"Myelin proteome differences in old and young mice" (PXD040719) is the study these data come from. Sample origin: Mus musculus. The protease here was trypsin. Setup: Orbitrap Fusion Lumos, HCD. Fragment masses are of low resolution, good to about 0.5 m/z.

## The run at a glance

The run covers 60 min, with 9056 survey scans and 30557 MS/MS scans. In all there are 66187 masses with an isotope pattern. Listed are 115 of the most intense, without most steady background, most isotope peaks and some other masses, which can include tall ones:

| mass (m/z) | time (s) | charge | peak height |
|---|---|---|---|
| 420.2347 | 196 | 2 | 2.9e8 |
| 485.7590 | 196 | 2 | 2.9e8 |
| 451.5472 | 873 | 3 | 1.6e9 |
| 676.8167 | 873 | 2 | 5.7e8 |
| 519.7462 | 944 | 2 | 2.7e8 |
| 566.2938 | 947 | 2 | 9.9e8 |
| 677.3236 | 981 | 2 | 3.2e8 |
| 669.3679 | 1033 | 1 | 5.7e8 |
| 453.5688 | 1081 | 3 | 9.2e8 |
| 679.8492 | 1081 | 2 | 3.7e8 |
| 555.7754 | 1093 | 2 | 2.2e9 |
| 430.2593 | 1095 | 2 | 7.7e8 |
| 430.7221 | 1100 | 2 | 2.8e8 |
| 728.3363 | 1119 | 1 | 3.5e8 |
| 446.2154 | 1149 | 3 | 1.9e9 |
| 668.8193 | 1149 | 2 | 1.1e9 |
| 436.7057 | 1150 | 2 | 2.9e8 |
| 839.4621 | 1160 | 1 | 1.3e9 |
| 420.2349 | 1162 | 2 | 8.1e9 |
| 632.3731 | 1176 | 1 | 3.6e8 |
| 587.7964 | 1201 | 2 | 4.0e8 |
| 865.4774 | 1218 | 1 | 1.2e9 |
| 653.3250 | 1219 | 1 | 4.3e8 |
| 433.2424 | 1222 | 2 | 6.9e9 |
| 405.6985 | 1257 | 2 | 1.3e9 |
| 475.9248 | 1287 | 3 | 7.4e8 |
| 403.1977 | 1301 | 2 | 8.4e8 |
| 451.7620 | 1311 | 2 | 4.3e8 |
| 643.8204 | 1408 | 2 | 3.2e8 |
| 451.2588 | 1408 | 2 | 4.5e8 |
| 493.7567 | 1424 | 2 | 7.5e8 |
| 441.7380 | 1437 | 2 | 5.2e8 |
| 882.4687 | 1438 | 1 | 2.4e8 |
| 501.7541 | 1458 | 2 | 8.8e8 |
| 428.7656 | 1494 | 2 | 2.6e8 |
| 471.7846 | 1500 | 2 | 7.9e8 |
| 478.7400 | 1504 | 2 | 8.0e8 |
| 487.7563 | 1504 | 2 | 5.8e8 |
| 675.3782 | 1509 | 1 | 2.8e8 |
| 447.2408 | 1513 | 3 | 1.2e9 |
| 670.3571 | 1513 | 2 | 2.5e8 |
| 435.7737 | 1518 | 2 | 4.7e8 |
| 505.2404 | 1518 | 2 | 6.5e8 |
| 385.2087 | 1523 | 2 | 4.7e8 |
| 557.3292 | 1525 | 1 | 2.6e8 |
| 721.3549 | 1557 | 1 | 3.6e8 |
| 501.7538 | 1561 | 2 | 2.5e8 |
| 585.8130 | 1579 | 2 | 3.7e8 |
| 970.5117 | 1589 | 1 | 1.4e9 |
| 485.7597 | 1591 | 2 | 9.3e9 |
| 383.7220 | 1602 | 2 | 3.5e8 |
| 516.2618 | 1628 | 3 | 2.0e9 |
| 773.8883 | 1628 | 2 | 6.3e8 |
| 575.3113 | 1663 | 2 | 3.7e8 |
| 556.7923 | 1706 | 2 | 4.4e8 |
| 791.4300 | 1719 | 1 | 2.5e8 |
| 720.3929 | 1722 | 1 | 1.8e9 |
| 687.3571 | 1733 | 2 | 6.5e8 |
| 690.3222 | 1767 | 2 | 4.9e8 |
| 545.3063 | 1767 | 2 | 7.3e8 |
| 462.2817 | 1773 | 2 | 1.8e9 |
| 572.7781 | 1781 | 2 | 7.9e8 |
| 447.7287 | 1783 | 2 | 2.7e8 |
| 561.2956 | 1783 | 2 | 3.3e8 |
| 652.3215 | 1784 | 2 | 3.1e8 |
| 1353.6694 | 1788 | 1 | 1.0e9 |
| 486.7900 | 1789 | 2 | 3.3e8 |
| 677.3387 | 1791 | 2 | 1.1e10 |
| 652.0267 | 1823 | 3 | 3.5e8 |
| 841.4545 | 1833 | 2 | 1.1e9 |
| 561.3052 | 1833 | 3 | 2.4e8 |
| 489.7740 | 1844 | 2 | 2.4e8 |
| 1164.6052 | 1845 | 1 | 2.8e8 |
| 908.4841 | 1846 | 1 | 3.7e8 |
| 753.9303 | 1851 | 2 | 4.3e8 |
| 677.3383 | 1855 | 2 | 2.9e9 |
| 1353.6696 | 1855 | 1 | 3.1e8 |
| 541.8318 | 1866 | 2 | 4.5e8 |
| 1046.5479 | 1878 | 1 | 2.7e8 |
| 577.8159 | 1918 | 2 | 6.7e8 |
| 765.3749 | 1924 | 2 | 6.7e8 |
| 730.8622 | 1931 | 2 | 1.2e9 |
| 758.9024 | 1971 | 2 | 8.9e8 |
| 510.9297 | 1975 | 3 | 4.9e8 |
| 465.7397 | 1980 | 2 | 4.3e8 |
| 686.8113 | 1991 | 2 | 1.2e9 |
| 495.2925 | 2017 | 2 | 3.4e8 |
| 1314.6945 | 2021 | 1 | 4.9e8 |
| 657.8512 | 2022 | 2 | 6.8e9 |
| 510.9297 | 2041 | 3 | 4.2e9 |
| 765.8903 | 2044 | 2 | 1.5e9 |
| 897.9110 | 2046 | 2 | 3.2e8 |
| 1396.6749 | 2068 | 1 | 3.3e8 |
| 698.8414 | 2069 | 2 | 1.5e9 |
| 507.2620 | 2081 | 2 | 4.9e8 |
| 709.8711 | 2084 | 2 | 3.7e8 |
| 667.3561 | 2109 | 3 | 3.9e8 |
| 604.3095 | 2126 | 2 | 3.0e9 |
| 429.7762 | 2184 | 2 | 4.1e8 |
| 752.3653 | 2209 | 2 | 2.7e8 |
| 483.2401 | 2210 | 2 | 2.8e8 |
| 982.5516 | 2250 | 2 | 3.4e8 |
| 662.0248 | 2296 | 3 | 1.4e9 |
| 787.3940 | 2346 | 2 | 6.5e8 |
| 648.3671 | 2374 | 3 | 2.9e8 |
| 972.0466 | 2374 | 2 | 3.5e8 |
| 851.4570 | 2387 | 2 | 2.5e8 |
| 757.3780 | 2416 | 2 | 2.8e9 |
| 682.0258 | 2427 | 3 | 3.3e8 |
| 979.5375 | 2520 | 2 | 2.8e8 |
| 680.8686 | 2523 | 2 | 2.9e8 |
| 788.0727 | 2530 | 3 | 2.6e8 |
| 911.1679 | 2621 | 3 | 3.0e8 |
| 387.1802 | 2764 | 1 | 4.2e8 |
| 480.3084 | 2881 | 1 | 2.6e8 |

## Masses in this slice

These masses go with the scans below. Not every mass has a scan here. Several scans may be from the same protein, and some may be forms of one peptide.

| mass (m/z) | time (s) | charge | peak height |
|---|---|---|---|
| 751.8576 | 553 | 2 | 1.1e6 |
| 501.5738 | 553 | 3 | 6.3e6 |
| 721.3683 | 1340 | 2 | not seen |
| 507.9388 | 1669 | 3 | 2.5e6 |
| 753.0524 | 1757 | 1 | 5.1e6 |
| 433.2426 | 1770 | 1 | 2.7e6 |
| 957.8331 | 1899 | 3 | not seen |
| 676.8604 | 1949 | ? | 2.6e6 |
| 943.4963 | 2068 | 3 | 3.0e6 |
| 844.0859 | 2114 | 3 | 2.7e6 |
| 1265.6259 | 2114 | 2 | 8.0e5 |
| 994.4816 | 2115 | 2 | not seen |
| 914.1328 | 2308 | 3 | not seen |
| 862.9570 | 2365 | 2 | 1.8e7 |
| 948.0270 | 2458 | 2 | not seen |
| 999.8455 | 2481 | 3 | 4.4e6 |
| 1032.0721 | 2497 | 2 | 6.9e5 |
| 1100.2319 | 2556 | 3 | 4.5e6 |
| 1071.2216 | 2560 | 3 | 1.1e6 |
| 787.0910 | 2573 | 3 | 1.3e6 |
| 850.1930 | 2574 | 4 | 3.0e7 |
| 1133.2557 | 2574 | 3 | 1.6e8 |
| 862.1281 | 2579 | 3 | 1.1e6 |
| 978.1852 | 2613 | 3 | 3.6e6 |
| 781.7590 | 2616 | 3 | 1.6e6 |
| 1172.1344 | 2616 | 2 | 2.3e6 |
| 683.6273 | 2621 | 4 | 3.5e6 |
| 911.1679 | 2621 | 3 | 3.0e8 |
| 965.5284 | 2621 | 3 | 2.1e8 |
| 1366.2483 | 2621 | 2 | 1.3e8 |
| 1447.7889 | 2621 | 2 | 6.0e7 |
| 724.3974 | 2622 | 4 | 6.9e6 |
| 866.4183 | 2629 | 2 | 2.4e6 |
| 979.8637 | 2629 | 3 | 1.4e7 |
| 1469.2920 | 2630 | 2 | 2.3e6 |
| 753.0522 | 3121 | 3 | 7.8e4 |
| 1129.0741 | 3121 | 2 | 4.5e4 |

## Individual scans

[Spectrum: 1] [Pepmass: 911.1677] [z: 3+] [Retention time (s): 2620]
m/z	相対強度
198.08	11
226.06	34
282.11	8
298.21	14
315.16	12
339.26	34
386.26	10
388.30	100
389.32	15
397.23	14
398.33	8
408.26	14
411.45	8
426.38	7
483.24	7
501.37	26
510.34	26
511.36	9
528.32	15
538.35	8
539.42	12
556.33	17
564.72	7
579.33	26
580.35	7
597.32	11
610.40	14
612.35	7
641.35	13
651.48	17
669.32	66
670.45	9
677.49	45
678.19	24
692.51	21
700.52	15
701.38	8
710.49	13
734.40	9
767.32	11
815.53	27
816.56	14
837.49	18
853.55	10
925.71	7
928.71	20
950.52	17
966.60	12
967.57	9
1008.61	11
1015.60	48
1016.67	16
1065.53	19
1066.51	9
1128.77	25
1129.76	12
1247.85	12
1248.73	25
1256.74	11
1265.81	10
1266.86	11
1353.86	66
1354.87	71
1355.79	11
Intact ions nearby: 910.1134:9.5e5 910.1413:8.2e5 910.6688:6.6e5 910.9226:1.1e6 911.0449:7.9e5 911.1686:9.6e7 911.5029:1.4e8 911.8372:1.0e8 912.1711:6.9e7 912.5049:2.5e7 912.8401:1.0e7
Potential peptides:
  GAGEAGLLPALDLSIPQLSLDAQLPSGK (prob. 99%)
Protein: Periaxin (Prx, O55103)
Ions assigned: 388.30 y4+, 501.37 y5+, 700.52 y7+, 815.53 y8+, 408.26 y8++, 928.71 y9+, 1015.60 y10+, 1128.77 y11+, 564.72 y11++, 1256.74 y12+, 1353.86 y13+, 677.49 y13++, 734.40 y14++, 315.16 b4+, 386.26 b5+, 556.33 b7+, 669.32 b8+, 837.49 b10+, 950.52 b11+, 1065.53 b12+, 1265.81 b14+, 483.24 y5-H2O+, 612.35 y6-NH3+, 538.35 b7-H2O+, 651.48 b8-H2O+, 528.32 a7+, 389.32 y4+ iso1, 670.45 b8+ iso1, 701.38 y7+ iso1, 816.56 y8+ iso1, 1066.51 b12+ iso1, 1129.76 y11+ iso1

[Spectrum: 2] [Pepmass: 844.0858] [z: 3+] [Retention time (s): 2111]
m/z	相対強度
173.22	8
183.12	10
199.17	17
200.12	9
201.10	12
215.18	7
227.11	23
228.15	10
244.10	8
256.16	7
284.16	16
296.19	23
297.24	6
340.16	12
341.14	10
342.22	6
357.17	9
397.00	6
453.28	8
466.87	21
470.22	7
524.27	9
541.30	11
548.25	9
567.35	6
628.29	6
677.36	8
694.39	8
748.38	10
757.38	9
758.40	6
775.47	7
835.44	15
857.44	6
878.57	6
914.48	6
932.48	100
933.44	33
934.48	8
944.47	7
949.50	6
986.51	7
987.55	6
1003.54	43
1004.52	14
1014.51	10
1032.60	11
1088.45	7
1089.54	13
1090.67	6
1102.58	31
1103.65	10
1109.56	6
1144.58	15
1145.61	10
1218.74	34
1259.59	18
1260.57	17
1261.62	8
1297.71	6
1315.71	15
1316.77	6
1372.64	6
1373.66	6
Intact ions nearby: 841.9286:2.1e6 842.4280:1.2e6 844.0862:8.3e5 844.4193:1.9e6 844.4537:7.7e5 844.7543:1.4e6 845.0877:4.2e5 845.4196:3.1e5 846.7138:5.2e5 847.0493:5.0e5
Potential peptides:
  QVELASFGEAGPEIVAPSAEGTAGSR (prob. 99%)
Protein: Periaxin (Prx, O55103)
Ions assigned: 548.25 y6+, 677.36 y7+, 748.38 y8+, 835.44 y9+, 932.48 y10+, 466.87 y10++, 1003.54 y11+, 1102.58 y12+, 878.57 y19++, 357.17 b3+, 470.22 b4+, 541.30 b5+, 628.29 b6+, 775.47 b7+, 1032.60 b10+, 1089.54 b11+, 1315.71 b13+, 244.10 y2-H2O+, 914.48 y10-H2O+, 340.16 b3-NH3+, 453.28 b4-NH3+, 524.27 b5-NH3+, 757.38 b7-H2O+, 944.47 b9-NH3+, 1014.51 b10-H2O+, 1297.71 b13-H2O+, 933.44 y10+ iso1, 1004.52 y11+ iso1, 1090.67 b11+ iso1, 1103.65 y12+ iso1, 1316.77 b13+ iso1

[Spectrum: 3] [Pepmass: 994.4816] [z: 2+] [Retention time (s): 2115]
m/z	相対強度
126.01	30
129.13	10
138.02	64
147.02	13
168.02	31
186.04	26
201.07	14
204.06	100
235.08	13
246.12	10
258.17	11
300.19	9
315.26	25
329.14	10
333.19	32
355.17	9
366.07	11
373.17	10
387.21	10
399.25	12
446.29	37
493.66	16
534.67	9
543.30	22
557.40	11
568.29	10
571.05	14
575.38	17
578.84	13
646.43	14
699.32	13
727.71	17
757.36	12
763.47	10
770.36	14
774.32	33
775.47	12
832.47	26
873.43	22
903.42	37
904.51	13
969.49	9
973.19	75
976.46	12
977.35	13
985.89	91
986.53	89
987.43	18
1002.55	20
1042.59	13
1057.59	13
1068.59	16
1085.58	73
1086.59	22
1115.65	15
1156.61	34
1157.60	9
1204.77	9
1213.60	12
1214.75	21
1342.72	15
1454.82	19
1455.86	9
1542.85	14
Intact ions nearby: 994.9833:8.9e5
Potential peptides: none found

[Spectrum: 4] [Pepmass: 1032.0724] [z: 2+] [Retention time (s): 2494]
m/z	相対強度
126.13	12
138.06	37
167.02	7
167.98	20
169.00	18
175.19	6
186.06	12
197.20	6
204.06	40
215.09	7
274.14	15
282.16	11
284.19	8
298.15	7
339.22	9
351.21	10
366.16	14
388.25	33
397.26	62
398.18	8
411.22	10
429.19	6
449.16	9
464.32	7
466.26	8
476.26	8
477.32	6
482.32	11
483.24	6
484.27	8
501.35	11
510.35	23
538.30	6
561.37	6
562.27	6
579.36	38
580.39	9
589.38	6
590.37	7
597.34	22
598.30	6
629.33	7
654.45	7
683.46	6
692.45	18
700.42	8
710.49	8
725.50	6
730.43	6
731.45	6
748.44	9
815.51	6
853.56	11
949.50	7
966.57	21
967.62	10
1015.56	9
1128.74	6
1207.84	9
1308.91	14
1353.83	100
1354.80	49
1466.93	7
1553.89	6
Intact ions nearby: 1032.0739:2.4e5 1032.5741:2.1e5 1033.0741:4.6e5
Against scan 1, the neutral mass is about 668.35 Da lighter. Recurring here: scan 1's y4+, y5+, y7+, y8+, y10+, y11+ and y13+. Shifted by that mass: scan 1's b11+ to 282.16 (b3+ here), b12+ to 397.26 (b4+ here), b14+ to 597.34 (b6+ here).
Potential peptides:
  PALDLSIPQLSLDAQLPSGK (prob. 99%)
Protein: Periaxin (Prx, O55103)
Ions assigned: 204.06 y2+, 388.25 y4+, 501.35 y5+, 629.33 y6+, 700.42 y7+, 815.51 y8+, 1015.56 y10+, 1128.74 y11+, 1353.83 y13+, 1466.93 y14+, 1553.89 y15+, 282.16 b3+, 397.26 b4+, 510.35 b5+, 597.34 b6+, 710.49 b7+, 186.06 y2-H2O+, 274.14 y3-NH3+, 484.27 y5-NH3+, 683.46 y7-NH3+, 579.36 b6-H2O+, 692.45 b7-H2O+, 482.32 a5+, 398.18 b4+ iso1, 580.39 b6-H2O+ iso1, 598.30 b6+ iso1, 1354.80 y13+ iso1

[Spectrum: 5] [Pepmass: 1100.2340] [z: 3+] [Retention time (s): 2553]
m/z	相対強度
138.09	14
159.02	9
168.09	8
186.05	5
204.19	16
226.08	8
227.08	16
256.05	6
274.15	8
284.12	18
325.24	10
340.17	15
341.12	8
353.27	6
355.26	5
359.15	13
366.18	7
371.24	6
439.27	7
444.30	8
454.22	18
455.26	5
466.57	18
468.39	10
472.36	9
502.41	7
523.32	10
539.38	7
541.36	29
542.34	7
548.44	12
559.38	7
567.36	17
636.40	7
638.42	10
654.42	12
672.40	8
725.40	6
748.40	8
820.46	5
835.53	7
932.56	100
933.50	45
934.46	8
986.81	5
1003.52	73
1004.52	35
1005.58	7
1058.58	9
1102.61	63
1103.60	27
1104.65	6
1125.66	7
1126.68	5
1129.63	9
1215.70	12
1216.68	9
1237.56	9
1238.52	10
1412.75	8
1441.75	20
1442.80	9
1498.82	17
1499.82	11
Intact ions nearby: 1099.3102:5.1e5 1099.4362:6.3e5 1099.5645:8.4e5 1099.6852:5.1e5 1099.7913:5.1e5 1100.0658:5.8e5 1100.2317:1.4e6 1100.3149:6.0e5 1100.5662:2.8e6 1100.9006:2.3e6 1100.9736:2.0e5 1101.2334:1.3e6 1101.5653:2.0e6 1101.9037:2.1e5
Against scan 2, this peptide measures about 768.44 Da heavier. Shared peaks include that scan's y6+, y8+, y9+, y10+, y11+ and y12+. Shifted by that mass: scan 2's b3+ to 1125.66 (b11+ here).
Potential peptides:
  STLGISLPQVELASFGEAGPEIVAPSAEGTAGSR (prob. 90%)
Protein: Periaxin (Prx, O55103)
Ions assigned: 548.44 y6+, 748.40 y8+, 835.53 y9+, 932.56 y10+, 1003.52 y11+, 502.41 y11++, 1102.61 y12+, 1215.70 y13+, 1441.75 y15+, 1498.82 y16+, 359.15 b4+, 472.36 b5+, 559.38 b6+, 672.40 b7+, 1125.66 b11+, 284.12 b3-H2O+, 454.22 b5-H2O+, 541.36 b6-H2O+, 654.42 b7-H2O+, 274.15 a3+, 444.30 a5+, 455.26 b5-H2O+ iso1, 542.34 b6-H2O+ iso1, 933.50 y10+ iso1, 1004.52 y11+ iso1, 1103.60 y12+ iso1, 1126.68 b11+ iso1, 1216.68 y13+ iso1, 1442.80 y15+ iso1, 1499.82 y16+ iso1

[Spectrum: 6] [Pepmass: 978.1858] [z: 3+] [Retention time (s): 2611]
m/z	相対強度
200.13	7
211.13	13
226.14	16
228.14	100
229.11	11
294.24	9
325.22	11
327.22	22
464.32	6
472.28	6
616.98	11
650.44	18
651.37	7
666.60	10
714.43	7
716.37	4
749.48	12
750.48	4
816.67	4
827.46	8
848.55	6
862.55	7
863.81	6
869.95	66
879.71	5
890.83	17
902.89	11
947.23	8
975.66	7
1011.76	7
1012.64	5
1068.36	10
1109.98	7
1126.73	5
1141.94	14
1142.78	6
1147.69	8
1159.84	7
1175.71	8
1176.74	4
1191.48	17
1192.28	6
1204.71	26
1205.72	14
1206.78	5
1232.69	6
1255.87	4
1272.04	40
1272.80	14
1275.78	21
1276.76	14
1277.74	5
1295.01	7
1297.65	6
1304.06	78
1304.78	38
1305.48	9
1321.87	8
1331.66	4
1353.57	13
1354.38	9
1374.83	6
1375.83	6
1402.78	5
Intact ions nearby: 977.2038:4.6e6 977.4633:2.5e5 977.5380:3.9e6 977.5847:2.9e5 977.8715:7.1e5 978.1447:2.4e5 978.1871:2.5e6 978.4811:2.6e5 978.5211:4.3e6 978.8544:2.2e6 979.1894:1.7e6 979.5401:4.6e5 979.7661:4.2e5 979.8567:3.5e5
Potential peptides:
  VQVPQVM[Oxidation]LELPGTQVAGGDLLVGEGIFK + a sodium ion in place of a proton (+21.982 Da) (site open) (prob. 55%)
  VQVPQVMLELP[Oxidation]GTQVAGGDLLVGEGIFK with a sodium ion in place of a proton (+21.982 Da); the site is not settled (prob. 30%)
Too few site-determining ions to place the modification firmly.
Protein: Periaxin (Prx, O55103)
Ions assigned (top candidate): 294.24 y2+, 464.32 y4+, 650.44 y6+, 749.48 y7+, 862.55 y8+, 975.66 y9+, 1147.69 y11+, 1204.71 y12+, 1275.78 y13+, 1374.83 y14+, 879.71 y18++, 1011.76 y20++, 1068.36 y21++, 1141.94 y22++, 1191.48 y23++, 1304.06 y25++, 1353.57 y26++, 228.14 b2+, 327.22 b3+, 1175.71 b10+, 211.13 b2-NH3+, 200.13 a2+, 1402.78 a13+, 750.48 y7+ iso1, 1176.74 b10+ iso1, 1205.72 y12+ iso1, 1276.76 y13+ iso1, 1375.83 y14+ iso1

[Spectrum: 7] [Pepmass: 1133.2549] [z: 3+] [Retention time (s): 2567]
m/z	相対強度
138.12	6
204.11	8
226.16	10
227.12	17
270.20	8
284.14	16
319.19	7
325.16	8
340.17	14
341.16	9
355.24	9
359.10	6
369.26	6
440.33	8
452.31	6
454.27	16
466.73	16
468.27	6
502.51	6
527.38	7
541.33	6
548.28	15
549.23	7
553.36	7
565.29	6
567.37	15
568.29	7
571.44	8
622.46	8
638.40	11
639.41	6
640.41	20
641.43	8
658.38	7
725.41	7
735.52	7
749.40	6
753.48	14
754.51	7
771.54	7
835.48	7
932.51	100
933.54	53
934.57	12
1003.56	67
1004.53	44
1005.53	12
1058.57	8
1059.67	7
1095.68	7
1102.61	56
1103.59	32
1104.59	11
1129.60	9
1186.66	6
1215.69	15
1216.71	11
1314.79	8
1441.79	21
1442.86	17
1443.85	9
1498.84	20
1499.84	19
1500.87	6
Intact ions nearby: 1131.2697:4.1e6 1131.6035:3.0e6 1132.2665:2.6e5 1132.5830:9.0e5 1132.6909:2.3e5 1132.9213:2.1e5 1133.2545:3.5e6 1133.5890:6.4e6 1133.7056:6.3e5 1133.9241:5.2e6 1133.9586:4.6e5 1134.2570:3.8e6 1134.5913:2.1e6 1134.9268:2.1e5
Compared with scan 5, this peptide measures about 99.06 Da heavier. Shared peaks include scan 5's y9+, y10+, y11+, y11++, y12+, y13+, y15+ and y16+. Moved by the same mass: that scan's b5+ to 571.44 (b6+ here), b6+ to 658.38 (b7+ here), b7+ to 771.54 (b8+ here).
Potential peptides:
  VSTLGISLPQVELASFGEAGPEIVAPSAEGTAGSR (prob. 90%)
Protein: Periaxin (Prx, O55103)
Ions assigned: 319.19 y3+, 548.28 y6+, 835.48 y9+, 932.51 y10+, 466.73 y10++, 1003.56 y11+, 502.51 y11++, 1102.61 y12+, 1215.69 y13+, 1441.79 y15+, 1498.84 y16+, 571.44 b6+, 658.38 b7+, 771.54 b8+, 1095.68 b11+, 270.20 b3-H2O+, 440.33 b5-H2O+, 553.36 b6-H2O+, 640.41 b7-H2O+, 753.48 b8-H2O+, 549.23 y6+ iso1, 641.43 b7-H2O+ iso1, 754.51 b8-H2O+ iso1, 933.54 y10+ iso1, 1004.53 y11+ iso1, 1103.59 y12+ iso1, 1216.71 y13+ iso1, 1442.86 y15+ iso1, 1499.84 y16+ iso1

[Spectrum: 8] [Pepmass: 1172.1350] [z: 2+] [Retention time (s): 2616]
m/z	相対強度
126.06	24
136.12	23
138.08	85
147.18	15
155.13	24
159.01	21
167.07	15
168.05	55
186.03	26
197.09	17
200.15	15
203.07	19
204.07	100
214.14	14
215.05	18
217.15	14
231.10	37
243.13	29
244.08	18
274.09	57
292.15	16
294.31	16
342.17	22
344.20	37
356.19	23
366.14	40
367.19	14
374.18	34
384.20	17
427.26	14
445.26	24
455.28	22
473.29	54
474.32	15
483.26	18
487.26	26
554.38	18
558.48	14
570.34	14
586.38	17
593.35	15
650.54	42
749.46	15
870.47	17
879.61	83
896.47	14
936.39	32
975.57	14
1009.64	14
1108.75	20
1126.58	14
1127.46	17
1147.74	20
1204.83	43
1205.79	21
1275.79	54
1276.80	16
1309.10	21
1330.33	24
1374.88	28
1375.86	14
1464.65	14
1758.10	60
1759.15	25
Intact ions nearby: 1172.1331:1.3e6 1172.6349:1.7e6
Potential peptides:
  VMLELPGTQVAGGDLLVGEGIFK (prob. 99%)
Protein: Periaxin (Prx, O55103)
Ions assigned: 147.18 y1+, 294.31 y2+, 593.35 y5+, 650.54 y6+, 749.46 y7+, 975.57 y9+, 1147.74 y11+, 1204.83 y12+, 1275.79 y13+, 1374.88 y14+, 1758.10 y18+, 879.61 y18++, 936.39 y19++, 231.10 b2+, 344.20 b3+, 473.29 b4+, 586.38 b5+, 455.28 b4-H2O+, 203.07 a2+, 445.26 a4+, 558.48 a5+, 474.32 b4+ iso1, 1205.79 y12+ iso1, 1276.80 y13+ iso1, 1375.86 y14+ iso1, 1759.15 y18+ iso1

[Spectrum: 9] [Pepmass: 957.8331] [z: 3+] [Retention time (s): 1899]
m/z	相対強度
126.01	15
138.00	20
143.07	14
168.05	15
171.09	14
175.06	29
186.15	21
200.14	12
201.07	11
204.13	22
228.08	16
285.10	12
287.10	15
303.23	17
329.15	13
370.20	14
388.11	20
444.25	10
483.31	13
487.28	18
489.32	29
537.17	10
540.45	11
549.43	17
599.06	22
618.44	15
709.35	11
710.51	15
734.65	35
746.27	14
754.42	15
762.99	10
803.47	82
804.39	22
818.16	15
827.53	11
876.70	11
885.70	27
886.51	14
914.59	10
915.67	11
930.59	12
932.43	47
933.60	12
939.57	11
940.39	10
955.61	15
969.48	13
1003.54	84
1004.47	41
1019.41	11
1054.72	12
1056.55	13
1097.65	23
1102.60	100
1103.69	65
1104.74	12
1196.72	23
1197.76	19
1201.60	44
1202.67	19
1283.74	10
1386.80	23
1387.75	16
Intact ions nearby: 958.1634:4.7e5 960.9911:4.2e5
Potential peptides:
  [Carbamyl]-VTSGVKPSGLQVSTTGQVVAEGQESVQR (prob. 35%)
Protein: Periaxin (Prx, O55103), if the peptide is right
Ions assigned: 175.06 y1+, 303.23 y2+, 489.32 y4+, 618.44 y5+, 803.47 y7+, 932.43 y8+, 1003.54 y9+, 1102.60 y10+, 1201.60 y11+, 1386.80 y13+, 143.07 b1+, 388.11 b4+, 487.28 b5+, 969.48 b10+, 1097.65 b11+, 549.43 b11++, 1196.72 b12+, 599.06 b12++, 1283.74 b13+, 885.70 b18++, 370.20 b4-H2O+, 734.65 b15-H2O++, 762.99 b16-H2O++, 876.70 b18-H2O++, 1054.72 b22-H2O++, 804.39 y7+ iso1, 933.60 y8+ iso1, 1004.47 y9+ iso1, 1103.69 y10+ iso1, 1197.76 b12+ iso1, 1202.67 y11+ iso1, 1387.75 y13+ iso1

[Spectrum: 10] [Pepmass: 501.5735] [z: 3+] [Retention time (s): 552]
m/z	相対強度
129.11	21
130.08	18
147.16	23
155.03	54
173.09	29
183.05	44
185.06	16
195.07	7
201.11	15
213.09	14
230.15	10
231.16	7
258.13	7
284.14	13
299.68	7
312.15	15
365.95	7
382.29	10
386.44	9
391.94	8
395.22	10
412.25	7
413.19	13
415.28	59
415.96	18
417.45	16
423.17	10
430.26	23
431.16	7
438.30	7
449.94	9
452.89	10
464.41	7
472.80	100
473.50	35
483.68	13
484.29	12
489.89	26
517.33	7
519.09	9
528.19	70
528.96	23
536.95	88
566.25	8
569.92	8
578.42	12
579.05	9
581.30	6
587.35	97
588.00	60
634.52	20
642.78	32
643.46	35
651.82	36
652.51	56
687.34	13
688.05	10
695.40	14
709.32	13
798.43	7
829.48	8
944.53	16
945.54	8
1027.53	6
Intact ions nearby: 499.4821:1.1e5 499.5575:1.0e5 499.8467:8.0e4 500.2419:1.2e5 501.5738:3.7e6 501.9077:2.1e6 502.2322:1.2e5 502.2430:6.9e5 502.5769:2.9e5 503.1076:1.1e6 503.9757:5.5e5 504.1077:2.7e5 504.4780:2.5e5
Potential peptides:
  EAETQDGRVSPGEK (prob. 99%)
Protein: Periaxin (Prx, O55103)
Ions assigned: 147.16 y1+, 430.26 y4+, 517.33 y5+, 829.48 y8+, 415.28 y8++, 944.53 y9+, 472.80 y9++, 536.95 y10++, 587.35 y11++, 651.82 y12++, 687.34 y13++, 201.11 b2+, 129.11 y1-H2O+, 258.13 y2-H2O+, 412.25 y4-H2O+, 183.05 b2-H2O+, 312.15 b3-H2O+, 173.09 a2+, 413.19 b4-H2O+ or y4-NH3+, 945.54 y9+ iso1

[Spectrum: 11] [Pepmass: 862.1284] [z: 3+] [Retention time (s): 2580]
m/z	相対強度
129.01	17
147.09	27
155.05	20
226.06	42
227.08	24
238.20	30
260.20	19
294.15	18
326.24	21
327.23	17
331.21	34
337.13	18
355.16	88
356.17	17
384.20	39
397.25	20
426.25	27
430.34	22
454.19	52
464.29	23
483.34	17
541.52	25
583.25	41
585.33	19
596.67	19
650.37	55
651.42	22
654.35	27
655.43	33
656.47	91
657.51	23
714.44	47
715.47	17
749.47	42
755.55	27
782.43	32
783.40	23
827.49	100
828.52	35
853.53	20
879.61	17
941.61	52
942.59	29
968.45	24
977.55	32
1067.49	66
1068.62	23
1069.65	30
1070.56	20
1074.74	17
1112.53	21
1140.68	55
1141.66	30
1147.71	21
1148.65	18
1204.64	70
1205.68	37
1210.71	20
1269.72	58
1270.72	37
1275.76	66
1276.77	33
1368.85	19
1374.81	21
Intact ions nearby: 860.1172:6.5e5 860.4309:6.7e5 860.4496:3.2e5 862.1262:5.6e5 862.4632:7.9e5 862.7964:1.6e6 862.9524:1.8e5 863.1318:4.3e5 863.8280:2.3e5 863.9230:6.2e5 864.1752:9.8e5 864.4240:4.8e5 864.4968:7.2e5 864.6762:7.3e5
Against scan 8, the neutral mass is about 241.11 Da heavier. Recurring here: scan 8's y2+, y6+, y7+, y11+, y12+, y13+, y14+ and y18++. Shifted by that mass: scan 8's b3+ to 585.33 (b5+ here), b4+ to 714.44 (b6+ here), b5+ to 827.49 (b7+ here).
Potential peptides:
  PQVM[Oxidation]LELPGTQVAGGDLLVGEGIFK (prob. 98%)
Protein: Periaxin (Prx, O55103)
Ions assigned: 147.09 y1+, 294.15 y2+, 464.29 y4+, 650.37 y6+, 749.47 y7+, 1147.71 y11+, 1204.64 y12+, 1275.76 y13+, 1374.81 y14+, 879.61 y18++, 226.06 b2+, 585.33 b5+, 714.44 b6+, 827.49 b7+, 655.43 b12++, 968.45 b19++, 1210.71 b11+ or b24-H2O++, 651.42 y6+ iso1, 715.47 b6+ iso1, 828.52 b7+ iso1, 1148.65 y11+ iso1, 1205.68 y12+ iso1, 1276.77 y13+ iso1

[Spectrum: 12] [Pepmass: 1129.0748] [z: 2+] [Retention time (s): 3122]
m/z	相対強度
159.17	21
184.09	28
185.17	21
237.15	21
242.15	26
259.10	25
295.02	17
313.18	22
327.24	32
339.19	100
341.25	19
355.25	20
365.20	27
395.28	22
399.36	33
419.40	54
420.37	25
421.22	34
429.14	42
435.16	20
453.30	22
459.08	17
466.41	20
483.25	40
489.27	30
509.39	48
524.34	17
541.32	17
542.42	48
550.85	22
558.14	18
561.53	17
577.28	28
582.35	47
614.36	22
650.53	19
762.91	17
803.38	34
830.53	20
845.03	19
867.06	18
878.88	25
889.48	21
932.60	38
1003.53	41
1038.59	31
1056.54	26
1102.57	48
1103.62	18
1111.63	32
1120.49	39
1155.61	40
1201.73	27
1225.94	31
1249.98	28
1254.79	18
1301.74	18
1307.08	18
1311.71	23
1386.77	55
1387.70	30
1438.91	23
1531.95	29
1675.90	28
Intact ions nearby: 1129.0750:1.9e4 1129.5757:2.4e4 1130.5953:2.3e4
Potential peptides:
  PSGLQVSTTGQVVAEGQESVQR (prob. 99%)
Protein: Periaxin (Prx, O55103)
Ions assigned: 489.27 y4+, 803.38 y7+, 932.60 y8+, 1003.53 y9+, 1102.57 y10+, 1201.73 y11+, 1386.77 y13+, 1675.90 y16+, 242.15 b3+, 355.25 b4+, 483.25 b5+, 582.35 b6+, 1056.54 b11+, 1155.61 b12+, 1254.79 b13+, 1311.71 y12-H2O+, 1038.59 b11-H2O+, 327.24 a4+, 1120.49 prec-H2O++, 1103.62 y10+ iso1, 1387.70 y13+ iso1

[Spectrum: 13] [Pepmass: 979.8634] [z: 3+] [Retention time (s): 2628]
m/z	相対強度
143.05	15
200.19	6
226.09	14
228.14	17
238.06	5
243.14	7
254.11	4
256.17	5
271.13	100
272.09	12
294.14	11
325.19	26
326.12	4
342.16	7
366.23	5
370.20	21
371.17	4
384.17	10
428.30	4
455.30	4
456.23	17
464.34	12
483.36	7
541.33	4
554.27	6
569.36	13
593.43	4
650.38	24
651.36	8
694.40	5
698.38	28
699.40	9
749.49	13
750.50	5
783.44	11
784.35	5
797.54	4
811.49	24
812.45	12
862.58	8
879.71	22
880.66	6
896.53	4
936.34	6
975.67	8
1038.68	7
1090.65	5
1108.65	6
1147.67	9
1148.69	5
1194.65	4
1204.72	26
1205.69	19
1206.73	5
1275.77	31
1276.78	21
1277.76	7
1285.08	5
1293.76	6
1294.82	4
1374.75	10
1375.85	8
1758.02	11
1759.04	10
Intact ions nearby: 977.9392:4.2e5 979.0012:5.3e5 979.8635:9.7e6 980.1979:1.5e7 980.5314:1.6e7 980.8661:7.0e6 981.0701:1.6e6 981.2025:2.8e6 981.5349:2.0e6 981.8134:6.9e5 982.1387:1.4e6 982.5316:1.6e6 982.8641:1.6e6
Against scan 8, the neutral mass is about 594.31 Da heavier. Recurring here: scan 8's y9+, y11+, y12+, y13+, y14+, y18+, y18++ and y19++.
Potential peptides:
  [Carbamyl]-VQVPQVMLELPGTQVAGGDLLVGEGIFK (prob. 90%)
Protein: Periaxin (Prx, O55103)
Ions assigned: 294.14 y2+, 464.34 y4+, 593.43 y5+, 650.38 y6+, 749.49 y7+, 862.58 y8+, 975.67 y9+, 1090.65 y10+, 1147.67 y11+, 1204.72 y12+, 1275.77 y13+, 1374.75 y14+, 1758.02 y18+, 879.71 y18++, 936.34 y19++, 143.05 b1+, 271.13 b2+, 370.20 b3+, 694.40 b6+, 1277.76 b11+, 1038.68 b20++, 254.11 b2-NH3+, 243.14 a2+, 342.16 a3+, 797.54 a7+, 371.17 b3+ iso1, 651.36 y6+ iso1, 750.50 y7+ iso1, 1148.69 y11+ iso1, 1205.69 y12+ iso1, 1276.78 y13+ iso1, 1375.85 y14+ iso1, 1759.04 y18+ iso1

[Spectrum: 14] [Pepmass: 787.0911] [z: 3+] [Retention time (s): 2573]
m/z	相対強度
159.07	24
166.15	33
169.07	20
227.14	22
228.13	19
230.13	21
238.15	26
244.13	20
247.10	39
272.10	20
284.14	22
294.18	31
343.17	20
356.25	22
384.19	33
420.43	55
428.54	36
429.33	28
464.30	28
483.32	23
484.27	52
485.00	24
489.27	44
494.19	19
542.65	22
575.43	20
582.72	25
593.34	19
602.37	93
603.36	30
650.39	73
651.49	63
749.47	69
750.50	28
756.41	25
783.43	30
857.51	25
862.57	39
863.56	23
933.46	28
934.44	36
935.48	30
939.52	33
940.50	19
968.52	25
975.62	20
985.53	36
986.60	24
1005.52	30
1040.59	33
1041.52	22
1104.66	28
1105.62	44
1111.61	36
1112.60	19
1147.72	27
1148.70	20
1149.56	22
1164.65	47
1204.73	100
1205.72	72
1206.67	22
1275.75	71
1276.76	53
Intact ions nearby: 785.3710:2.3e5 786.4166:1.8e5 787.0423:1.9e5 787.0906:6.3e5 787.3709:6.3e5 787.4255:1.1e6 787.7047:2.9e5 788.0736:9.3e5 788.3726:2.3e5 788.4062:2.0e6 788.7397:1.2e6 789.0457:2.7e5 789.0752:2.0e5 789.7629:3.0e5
Compared with scan 8, the neutral mass is about 16.00 Da heavier. The peaks in common include that scan's y2+, y5+, y6+, y7+, y9+, y11+, y12+ and y13+. Moved by the same mass: that scan's b2+ to 247.10, b4+ to 489.27, b5+ to 602.37.
Potential peptides:
  VM[Oxidation]LELPGTQVAGGDLLVGEGIFK (prob. 99%)
Protein: Periaxin (Prx, O55103)
Ions assigned: 294.18 y2+, 464.30 y4+, 593.34 y5+, 650.39 y6+, 749.47 y7+, 862.57 y8+, 975.62 y9+, 1147.72 y11+, 1204.73 y12+, 1275.75 y13+, 247.10 b2+, 489.27 b4+, 602.37 b5+, 756.41 b7+, 857.51 b8+, 985.53 b9+, 575.43 y5-H2O+, 939.52 b19-H2O++, 603.36 b5+ iso1, 750.50 y7+ iso1, 863.56 y8+ iso1, 986.60 b9+ iso1, 1148.70 y11+ iso1, 1205.72 y12+ iso1, 1276.76 y13+ iso1

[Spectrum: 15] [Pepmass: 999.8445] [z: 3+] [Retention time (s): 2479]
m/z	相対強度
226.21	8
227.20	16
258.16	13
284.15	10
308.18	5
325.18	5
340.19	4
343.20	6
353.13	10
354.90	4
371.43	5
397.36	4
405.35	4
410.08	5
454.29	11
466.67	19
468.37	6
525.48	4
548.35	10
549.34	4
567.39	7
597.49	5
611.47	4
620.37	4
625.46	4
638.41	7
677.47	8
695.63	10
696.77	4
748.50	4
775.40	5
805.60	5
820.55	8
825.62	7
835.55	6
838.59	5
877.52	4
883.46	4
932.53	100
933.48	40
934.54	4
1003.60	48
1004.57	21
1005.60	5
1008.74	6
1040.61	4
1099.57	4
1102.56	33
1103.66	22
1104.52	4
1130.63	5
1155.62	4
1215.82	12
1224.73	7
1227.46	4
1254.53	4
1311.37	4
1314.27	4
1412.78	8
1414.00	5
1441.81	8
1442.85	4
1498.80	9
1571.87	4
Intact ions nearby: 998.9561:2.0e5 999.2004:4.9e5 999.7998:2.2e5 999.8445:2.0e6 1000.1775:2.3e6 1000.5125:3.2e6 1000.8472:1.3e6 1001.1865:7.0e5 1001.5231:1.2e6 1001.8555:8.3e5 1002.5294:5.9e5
Relative to scan 5, the neutral mass is about 301.17 Da lighter. The peaks in common include scan 5's y8+, y9+, y10+, y11+, y12+, y13+, y15+ and y16+. Shifted by that mass: that scan's b6+ to 258.16 (b3+ here), b7+ to 371.43 (b4+ here).
Potential peptides:
  GISLPQVELASFGEAGPEIVAPSAEGTAGSR (prob. 95%)
Protein: Periaxin (Prx, O55103)
Ions assigned: 548.35 y6+, 748.50 y8+, 835.55 y9+, 932.53 y10+, 466.67 y10++, 1003.60 y11+, 1102.56 y12+, 1215.82 y13+, 1441.81 y15+, 1498.80 y16+, 1314.27 y27++, 258.16 b3+, 371.43 b4+, 468.37 b5+, 695.63 b7+, 1008.74 b10+, 353.13 b4-H2O+, 1224.73 b12-H2O+, 549.34 y6+ iso1, 696.77 b7+ iso1, 933.48 y10+ iso1, 1004.57 y11+ iso1, 1103.66 y12+ iso1, 1442.85 y15+ iso1

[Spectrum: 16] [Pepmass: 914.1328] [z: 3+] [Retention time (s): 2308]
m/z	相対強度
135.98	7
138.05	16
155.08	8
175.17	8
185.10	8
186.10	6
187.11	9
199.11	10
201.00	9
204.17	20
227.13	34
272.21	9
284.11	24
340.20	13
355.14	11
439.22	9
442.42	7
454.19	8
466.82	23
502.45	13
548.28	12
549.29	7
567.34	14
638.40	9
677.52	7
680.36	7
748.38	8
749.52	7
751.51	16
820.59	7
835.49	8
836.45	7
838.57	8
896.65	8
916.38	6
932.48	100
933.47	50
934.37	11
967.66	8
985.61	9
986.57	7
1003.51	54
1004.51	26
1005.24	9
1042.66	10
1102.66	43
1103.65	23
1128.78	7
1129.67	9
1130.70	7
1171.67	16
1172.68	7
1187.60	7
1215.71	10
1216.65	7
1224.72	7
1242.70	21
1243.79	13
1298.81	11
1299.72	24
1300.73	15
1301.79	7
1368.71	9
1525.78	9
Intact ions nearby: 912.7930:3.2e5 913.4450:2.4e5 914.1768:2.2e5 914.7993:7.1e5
Against scan 2, this peptide measures about 210.14 Da heavier. The peaks in common include scan 2's y6+, y7+, y8+, y9+, y10+, y10++, y11+ and y12+. Moved by the same mass: scan 2's b3+ to 567.34 (b5+ here), b4+ to 680.36 (b6+ here), b5+ to 751.51 (b7+ here), b6+ to 838.57 (b8+ here), b7+ to 985.61 (b9+ here).
Potential peptides:
  LPQVELASFGEAGPEIVAPSAEGTAGSR (prob. 99%)
Protein: Periaxin (Prx, O55103)
Ions assigned: 175.17 y1+, 548.28 y6+, 677.52 y7+, 748.38 y8+, 835.49 y9+, 932.48 y10+, 466.82 y10++, 1003.51 y11+, 502.45 y11++, 1102.66 y12+, 1215.71 y13+, 567.34 b5+, 680.36 b6+, 751.51 b7+, 838.57 b8+, 985.61 b9+, 1042.66 b10+, 1171.67 b11+, 1242.70 b12+, 1299.72 b13+, 1525.78 b15+, 967.66 b9-H2O+, 1224.72 b12-H2O+, 933.47 y10+ iso1, 986.57 b9+ iso1, 1004.51 y11+ iso1, 1103.65 y12+ iso1, 1172.68 b11+ iso1, 1216.65 y13+ iso1, 1243.79 b12+ iso1, 1300.73 b13+ iso1

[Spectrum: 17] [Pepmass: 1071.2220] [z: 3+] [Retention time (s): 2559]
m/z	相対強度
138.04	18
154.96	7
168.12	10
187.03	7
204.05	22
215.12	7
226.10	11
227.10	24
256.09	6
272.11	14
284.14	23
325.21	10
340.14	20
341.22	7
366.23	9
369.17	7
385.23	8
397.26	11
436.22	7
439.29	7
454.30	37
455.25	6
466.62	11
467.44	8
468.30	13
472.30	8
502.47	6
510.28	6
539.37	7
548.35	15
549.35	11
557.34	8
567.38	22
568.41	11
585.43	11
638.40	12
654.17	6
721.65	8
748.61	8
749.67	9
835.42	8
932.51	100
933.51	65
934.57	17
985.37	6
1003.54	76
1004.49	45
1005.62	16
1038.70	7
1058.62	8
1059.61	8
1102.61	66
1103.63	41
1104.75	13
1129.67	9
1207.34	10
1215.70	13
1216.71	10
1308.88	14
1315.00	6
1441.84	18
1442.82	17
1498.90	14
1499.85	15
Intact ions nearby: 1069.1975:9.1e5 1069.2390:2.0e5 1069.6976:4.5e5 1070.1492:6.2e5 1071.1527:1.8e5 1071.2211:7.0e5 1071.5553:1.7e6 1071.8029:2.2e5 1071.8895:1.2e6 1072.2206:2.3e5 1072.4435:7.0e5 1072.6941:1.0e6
Relative to scan 5, this peptide measures about 87.04 Da lighter. The peaks in common include that scan's y9+, y10+, y11+, y11++, y12+, y13+, y15+ and y16+. Shifted by that mass: that scan's b4+ to 272.11 (b3+ here), b5+ to 385.23 (b4+ here), b6+ to 472.30 (b5+ here), b7+ to 585.43 (b6+ here), b11+ to 1038.70 (b10+ here).
Potential peptides:
  TLGISLPQVELASFGEAGPEIVAPSAEGTAGSR (prob. 90%)
Protein: Periaxin (Prx, O55103)
Ions assigned: 548.35 y6+, 835.42 y9+, 932.51 y10+, 1003.54 y11+, 502.47 y11++, 1102.61 y12+, 1215.70 y13+, 1441.84 y15+, 721.65 y15++, 1498.90 y16+, 215.12 b2+, 272.11 b3+, 385.23 b4+, 472.30 b5+, 585.43 b6+, 1038.70 b10+, 454.30 b5-H2O+, 567.38 b6-H2O+, 557.34 a6+, 455.25 b5-H2O+ iso1, 933.51 y10+ iso1, 1004.49 y11+ iso1, 1103.63 y12+ iso1, 1216.71 y13+ iso1, 1442.82 y15+ iso1

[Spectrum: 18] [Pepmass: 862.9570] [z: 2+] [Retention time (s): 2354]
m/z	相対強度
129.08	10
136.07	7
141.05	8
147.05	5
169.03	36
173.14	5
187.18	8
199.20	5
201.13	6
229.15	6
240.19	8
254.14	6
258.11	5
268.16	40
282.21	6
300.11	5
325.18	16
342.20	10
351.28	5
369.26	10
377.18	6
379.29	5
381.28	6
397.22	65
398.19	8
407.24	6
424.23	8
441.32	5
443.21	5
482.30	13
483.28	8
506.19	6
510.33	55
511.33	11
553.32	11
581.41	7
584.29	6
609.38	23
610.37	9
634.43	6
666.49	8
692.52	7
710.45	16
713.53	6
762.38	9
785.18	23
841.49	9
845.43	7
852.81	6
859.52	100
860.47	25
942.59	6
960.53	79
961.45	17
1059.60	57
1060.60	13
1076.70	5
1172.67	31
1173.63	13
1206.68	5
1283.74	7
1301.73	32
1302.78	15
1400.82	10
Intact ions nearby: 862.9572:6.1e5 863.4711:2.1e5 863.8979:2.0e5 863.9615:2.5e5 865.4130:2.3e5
Potential peptides:
  [Carbamyl]-IPAVELVTPGAQETEK (prob. 80%)
Protein: Periaxin (Prx, O55103), if the peptide is right
Ions assigned: 147.05 y1+, 377.18 y3+, 506.19 y4+, 634.43 y5+, 762.38 y7+, 859.52 y8+, 960.53 y9+, 1059.60 y10+, 1172.67 y11+, 1301.73 y12+, 1400.82 y13+, 785.18 y15++, 254.14 b2+, 325.18 b3+, 424.23 b4+, 553.32 b5+, 666.49 b6+, 258.11 y2-H2O+, 841.49 y8-H2O+, 942.59 y9-H2O+, 1283.74 y12-H2O+, 407.24 b4-NH3+, 129.08 a1+ or y1-H2O+, 860.47 y8+ iso1, 961.45 y9+ iso1, 1060.60 y10+ iso1, 1173.63 y11+ iso1, 1302.78 y12+ iso1

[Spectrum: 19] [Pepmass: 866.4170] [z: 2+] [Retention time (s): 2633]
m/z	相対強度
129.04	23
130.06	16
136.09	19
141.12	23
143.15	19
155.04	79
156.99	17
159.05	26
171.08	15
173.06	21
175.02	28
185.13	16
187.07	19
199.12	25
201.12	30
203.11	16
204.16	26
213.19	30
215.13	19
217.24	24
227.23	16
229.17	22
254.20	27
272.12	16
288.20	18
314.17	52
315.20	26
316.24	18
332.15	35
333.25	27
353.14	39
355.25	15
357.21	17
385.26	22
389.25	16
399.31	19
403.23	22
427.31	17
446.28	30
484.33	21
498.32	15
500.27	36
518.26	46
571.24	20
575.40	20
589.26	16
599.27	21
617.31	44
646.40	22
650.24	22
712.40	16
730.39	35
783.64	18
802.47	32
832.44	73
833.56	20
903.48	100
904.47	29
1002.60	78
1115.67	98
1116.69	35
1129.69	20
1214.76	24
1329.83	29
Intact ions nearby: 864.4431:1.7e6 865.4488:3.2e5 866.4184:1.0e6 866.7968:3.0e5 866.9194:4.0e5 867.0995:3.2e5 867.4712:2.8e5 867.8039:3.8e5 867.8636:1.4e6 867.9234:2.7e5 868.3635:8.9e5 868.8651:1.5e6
Potential peptides:
  DSEADVLVAGEAELEGK (prob. 99%)
Protein: Periaxin (Prx, O55103)
Ions assigned: 204.16 y2+, 333.25 y3+, 446.28 y4+, 575.40 y5+, 646.40 y6+, 832.44 y8+, 903.48 y9+, 1002.60 y10+, 1115.67 y11+, 1214.76 y12+, 1329.83 y13+, 203.11 b2+, 332.15 b3+, 403.23 b4+, 518.26 b5+, 617.31 b6+, 730.39 b7+, 185.13 b2-H2O+, 314.17 b3-H2O+, 385.26 b4-H2O+, 500.27 b5-H2O+, 599.27 b6-H2O+, 712.40 b7-H2O+, 589.26 a6+, 833.56 y8+ iso1, 904.47 y9+ iso1, 1116.69 y11+ iso1

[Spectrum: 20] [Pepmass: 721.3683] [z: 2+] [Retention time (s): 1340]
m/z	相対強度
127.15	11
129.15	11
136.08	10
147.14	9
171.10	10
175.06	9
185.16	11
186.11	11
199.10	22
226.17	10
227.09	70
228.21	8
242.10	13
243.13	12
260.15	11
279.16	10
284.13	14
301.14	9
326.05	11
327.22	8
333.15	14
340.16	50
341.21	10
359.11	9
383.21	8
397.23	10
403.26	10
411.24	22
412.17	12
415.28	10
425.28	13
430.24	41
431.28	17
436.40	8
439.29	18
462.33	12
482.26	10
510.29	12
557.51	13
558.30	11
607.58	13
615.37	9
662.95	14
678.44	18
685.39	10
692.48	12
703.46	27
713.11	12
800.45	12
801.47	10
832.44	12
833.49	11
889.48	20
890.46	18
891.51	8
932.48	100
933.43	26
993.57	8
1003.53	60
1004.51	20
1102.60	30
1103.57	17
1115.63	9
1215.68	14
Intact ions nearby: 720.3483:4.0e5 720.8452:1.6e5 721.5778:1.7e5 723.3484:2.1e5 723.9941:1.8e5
Compared with scan 2, this peptide measures about 1088.51 Da lighter. Recurring here: that scan's y10+, y11+ and y12+. Shifted by that mass: that scan's b13+ to 227.09 (b2+ here).
Potential peptides:
  PEIVAPSAEGTAGSR (prob. 90%)
Protein: Periaxin (Prx, O55103)
Ions assigned: 175.06 y1+, 932.48 y10+, 1003.53 y11+, 1102.60 y12+, 1215.68 y13+, 227.09 b2+, 340.16 b3+, 439.29 b4+, 510.29 b5+, 199.10 a2+, 411.24 a4+, 482.26 a5+, 933.43 y10+ iso1, 1004.51 y11+ iso1, 1103.57 y12+ iso1

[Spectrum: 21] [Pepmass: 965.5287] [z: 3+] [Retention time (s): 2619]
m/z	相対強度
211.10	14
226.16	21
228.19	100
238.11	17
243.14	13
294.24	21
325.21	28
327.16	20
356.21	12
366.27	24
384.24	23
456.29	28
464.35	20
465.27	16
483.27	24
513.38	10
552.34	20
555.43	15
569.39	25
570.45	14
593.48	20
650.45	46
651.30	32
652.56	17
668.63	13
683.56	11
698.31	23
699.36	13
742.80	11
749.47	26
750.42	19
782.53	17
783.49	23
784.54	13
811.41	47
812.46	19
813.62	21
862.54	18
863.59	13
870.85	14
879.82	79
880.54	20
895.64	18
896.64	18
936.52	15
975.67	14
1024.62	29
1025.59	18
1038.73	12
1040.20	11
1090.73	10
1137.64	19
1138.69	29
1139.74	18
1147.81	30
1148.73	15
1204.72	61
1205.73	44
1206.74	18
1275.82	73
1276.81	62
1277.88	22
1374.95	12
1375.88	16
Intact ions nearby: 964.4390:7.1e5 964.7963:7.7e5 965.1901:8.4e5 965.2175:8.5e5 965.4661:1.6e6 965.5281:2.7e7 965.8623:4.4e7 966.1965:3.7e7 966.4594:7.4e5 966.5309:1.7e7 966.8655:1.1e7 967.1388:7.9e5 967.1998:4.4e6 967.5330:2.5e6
Compared with scan 13, the neutral mass is about 43.00 Da lighter. The peaks in common include that scan's y7+, y8+, y9+, y10+, y11+, y12+, y13+ and y18++. Shifted by that mass: scan 13's b2+ to 228.19, b3+ to 327.16.
Potential peptides:
  VQVPQVMLELPGTQVAGGDLLVGEGIFK (prob. 99%)
Protein: Periaxin (Prx, O55103)
Ions assigned: 294.24 y2+, 464.35 y4+, 593.48 y5+, 650.45 y6+, 749.47 y7+, 862.54 y8+, 975.67 y9+, 1090.73 y10+, 1147.81 y11+, 1204.72 y12+, 1275.82 y13+, 879.82 y18++, 228.19 b2+, 327.16 b3+, 552.34 b5+, 782.53 b7+, 895.64 b8+, 1024.62 b9+, 1137.64 b10+, 1374.95 b27++ or y14+, 1025.59 b9+ iso1, 1148.73 y11+ iso1, 1205.73 y12+ iso1, 1276.81 y13+ iso1

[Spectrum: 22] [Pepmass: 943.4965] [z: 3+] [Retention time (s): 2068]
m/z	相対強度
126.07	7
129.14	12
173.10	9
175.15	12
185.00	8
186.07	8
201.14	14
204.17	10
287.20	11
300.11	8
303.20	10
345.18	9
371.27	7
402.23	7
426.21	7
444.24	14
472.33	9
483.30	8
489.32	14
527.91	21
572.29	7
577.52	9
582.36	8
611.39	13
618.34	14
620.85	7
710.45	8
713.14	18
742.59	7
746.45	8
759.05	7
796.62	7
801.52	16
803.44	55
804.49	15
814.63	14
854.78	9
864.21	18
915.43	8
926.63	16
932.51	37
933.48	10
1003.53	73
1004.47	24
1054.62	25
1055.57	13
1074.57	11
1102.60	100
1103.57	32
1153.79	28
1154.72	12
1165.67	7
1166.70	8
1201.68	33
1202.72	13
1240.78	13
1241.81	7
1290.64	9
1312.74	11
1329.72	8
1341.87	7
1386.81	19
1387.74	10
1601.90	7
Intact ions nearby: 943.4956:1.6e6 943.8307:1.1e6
Compared with scan 12, the neutral mass is about 571.33 Da heavier. The peaks in common include scan 12's y4+, y7+, y8+, y9+, y10+, y11+ and y13+. Moved by the same mass: scan 12's b4+ to 926.63 (b10+ here), b5+ to 1054.62 (b11+ here), b6+ to 1153.79 (b12+ here).
Potential peptides:
  VTSGVKPSGLQVSTTGQVVAEGQESVQR (prob. 99%)
Protein: Periaxin (Prx, O55103)
Ions assigned: 175.15 y1+, 303.20 y2+, 489.32 y4+, 618.34 y5+, 746.45 y6+, 803.44 y7+, 932.51 y8+, 1003.53 y9+, 1102.60 y10+, 1201.68 y11+, 1329.72 y12+, 1386.81 y13+, 201.14 b2+, 345.18 b4+, 444.24 b5+, 572.29 b6+, 926.63 b10+, 1054.62 b11+, 527.91 b11++, 1153.79 b12+, 577.52 b12++, 1240.78 b13+, 620.85 b13++, 1341.87 b14+, 814.63 b17++, 864.21 b18++, 472.33 y4-NH3+, 915.43 y8-NH3+, 1312.74 y12-NH3+, 426.21 b5-H2O+, 713.14 b15-H2O++, 173.10 a2+ or b4++, 804.49 y7+ iso1, 933.48 y8+ iso1, 1004.47 y9+ iso1, 1055.57 b11+ iso1, 1103.57 y10+ iso1, 1154.72 b12+ iso1, 1202.72 y11+ iso1, 1241.81 b13+ iso1, 1387.74 y13+ iso1

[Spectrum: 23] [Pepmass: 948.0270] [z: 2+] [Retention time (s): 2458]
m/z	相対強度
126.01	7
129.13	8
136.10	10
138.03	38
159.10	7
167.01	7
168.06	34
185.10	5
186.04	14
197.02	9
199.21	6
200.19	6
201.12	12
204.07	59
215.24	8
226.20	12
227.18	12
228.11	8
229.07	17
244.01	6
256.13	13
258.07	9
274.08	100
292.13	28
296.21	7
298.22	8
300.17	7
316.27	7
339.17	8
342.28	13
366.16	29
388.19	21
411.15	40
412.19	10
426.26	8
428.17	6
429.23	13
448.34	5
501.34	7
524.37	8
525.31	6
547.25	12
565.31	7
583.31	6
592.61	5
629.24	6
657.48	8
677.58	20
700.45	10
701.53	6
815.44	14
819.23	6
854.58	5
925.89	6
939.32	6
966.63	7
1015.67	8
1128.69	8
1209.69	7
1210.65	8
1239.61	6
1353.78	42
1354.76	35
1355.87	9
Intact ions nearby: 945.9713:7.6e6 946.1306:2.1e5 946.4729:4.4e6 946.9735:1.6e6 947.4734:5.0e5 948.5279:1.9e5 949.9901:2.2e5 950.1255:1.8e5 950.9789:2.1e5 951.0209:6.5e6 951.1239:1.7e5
Against scan 4, the neutral mass is about 168.09 Da lighter. The peaks in common include scan 4's y2+, y4+, y5+, y7+, y8+, y10+, y11+ and y13+. Moved by the same mass: that scan's b4+ to 229.07 (b2+ here), b5+ to 342.28 (b3+ here), b6+ to 429.23 (b4+ here).
Potential peptides:
  LDLSIPQLSLDAQLPSGK (prob. 99%)
Protein: Periaxin (Prx, O55103)
Ions assigned: 204.07 y2+, 388.19 y4+, 501.34 y5+, 700.45 y7+, 815.44 y8+, 1015.67 y10+, 1128.69 y11+, 1353.78 y13+, 677.58 y13++, 229.07 b2+, 342.28 b3+, 429.23 b4+, 129.13 y1-H2O+, 186.04 y2-H2O+, 274.08 y3-NH3+, 1239.61 y12-NH3+, 411.15 b4-H2O+, 524.37 b5-H2O+, 201.12 a2+, 412.19 b4-H2O+ iso1, 701.53 y7+ iso1, 1354.76 y13+ iso1

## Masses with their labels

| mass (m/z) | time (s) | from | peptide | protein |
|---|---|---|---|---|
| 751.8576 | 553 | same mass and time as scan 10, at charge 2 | EAETQDGRVSPGEK | Prx |
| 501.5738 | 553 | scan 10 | EAETQDGRVSPGEK | Prx |
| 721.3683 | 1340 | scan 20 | PEIVAPSAEGTAGSR | Prx |
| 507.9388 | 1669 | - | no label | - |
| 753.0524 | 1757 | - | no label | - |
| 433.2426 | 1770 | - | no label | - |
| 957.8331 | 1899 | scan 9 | [Carbamyl]-VTSGVKPSGLQVSTTGQVVAEGQESVQR (only a guess) | Prx, if the peptide is right |
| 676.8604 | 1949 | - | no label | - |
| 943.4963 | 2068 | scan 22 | VTSGVKPSGLQVSTTGQVVAEGQESVQR | Prx |
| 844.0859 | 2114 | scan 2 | QVELASFGEAGPEIVAPSAEGTAGSR | Prx |
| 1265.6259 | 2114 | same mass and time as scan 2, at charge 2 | QVELASFGEAGPEIVAPSAEGTAGSR | Prx |
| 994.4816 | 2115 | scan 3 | no label | - |
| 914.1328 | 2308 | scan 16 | LPQVELASFGEAGPEIVAPSAEGTAGSR | Prx |
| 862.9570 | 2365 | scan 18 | [Carbamyl]-IPAVELVTPGAQETEK (uncertain) | Prx, if the peptide is right |
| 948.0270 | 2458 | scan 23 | LDLSIPQLSLDAQLPSGK | Prx |
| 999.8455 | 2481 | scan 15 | GISLPQVELASFGEAGPEIVAPSAEGTAGSR | Prx |
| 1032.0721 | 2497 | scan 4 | PALDLSIPQLSLDAQLPSGK | Prx |
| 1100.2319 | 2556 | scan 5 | STLGISLPQVELASFGEAGPEIVAPSAEGTAGSR | Prx |
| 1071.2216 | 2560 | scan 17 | TLGISLPQVELASFGEAGPEIVAPSAEGTAGSR | Prx |
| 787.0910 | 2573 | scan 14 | VM[Oxidation]LELPGTQVAGGDLLVGEGIFK | Prx |
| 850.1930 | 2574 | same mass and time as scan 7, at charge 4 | VSTLGISLPQVELASFGEAGPEIVAPSAEGTAGSR | Prx |
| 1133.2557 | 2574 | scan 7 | VSTLGISLPQVELASFGEAGPEIVAPSAEGTAGSR | Prx |
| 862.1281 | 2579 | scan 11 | PQVM[Oxidation]LELPGTQVAGGDLLVGEGIFK | Prx |
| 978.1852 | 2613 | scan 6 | VQVPQVM[Oxidation]LELPGTQVAGGDLLVGEGIFK plus a sodium ion in place of a proton (+21.982 Da), site not determined (site uncertain) | Prx |
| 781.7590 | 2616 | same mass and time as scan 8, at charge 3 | VMLELPGTQVAGGDLLVGEGIFK | Prx |
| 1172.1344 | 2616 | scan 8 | VMLELPGTQVAGGDLLVGEGIFK | Prx |
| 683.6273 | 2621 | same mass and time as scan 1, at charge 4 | GAGEAGLLPALDLSIPQLSLDAQLPSGK | Prx |
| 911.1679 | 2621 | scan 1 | GAGEAGLLPALDLSIPQLSLDAQLPSGK | Prx |
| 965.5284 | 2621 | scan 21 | VQVPQVMLELPGTQVAGGDLLVGEGIFK | Prx |
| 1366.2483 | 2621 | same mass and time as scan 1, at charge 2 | GAGEAGLLPALDLSIPQLSLDAQLPSGK | Prx |
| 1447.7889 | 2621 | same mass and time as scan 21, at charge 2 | VQVPQVMLELPGTQVAGGDLLVGEGIFK | Prx |
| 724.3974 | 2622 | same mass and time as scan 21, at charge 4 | VQVPQVMLELPGTQVAGGDLLVGEGIFK | Prx |
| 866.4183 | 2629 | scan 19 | DSEADVLVAGEAELEGK | Prx |
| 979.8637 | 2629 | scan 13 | [Carbamyl]-VQVPQVMLELPGTQVAGGDLLVGEGIFK | Prx |
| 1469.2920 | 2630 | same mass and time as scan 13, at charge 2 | [Carbamyl]-VQVPQVMLELPGTQVAGGDLLVGEGIFK | Prx |
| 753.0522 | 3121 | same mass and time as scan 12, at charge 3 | PSGLQVSTTGQVVAEGQESVQR | Prx |
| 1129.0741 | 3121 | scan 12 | PSGLQVSTTGQVVAEGQESVQR | Prx |

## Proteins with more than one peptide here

- Scans 1, 2, 4, 5, 6, 7, 8, 10, 11, 12, 13, 14, 15, 16, 17, 19, 20, 21, 22 and 23: 17 peptides of Periaxin (Prx, O55103). These scans cover residues 927-954, 978-994, 1019-1032 and 1058-1148 of its 1391 residues. Scans 9 and 18 may belong here too.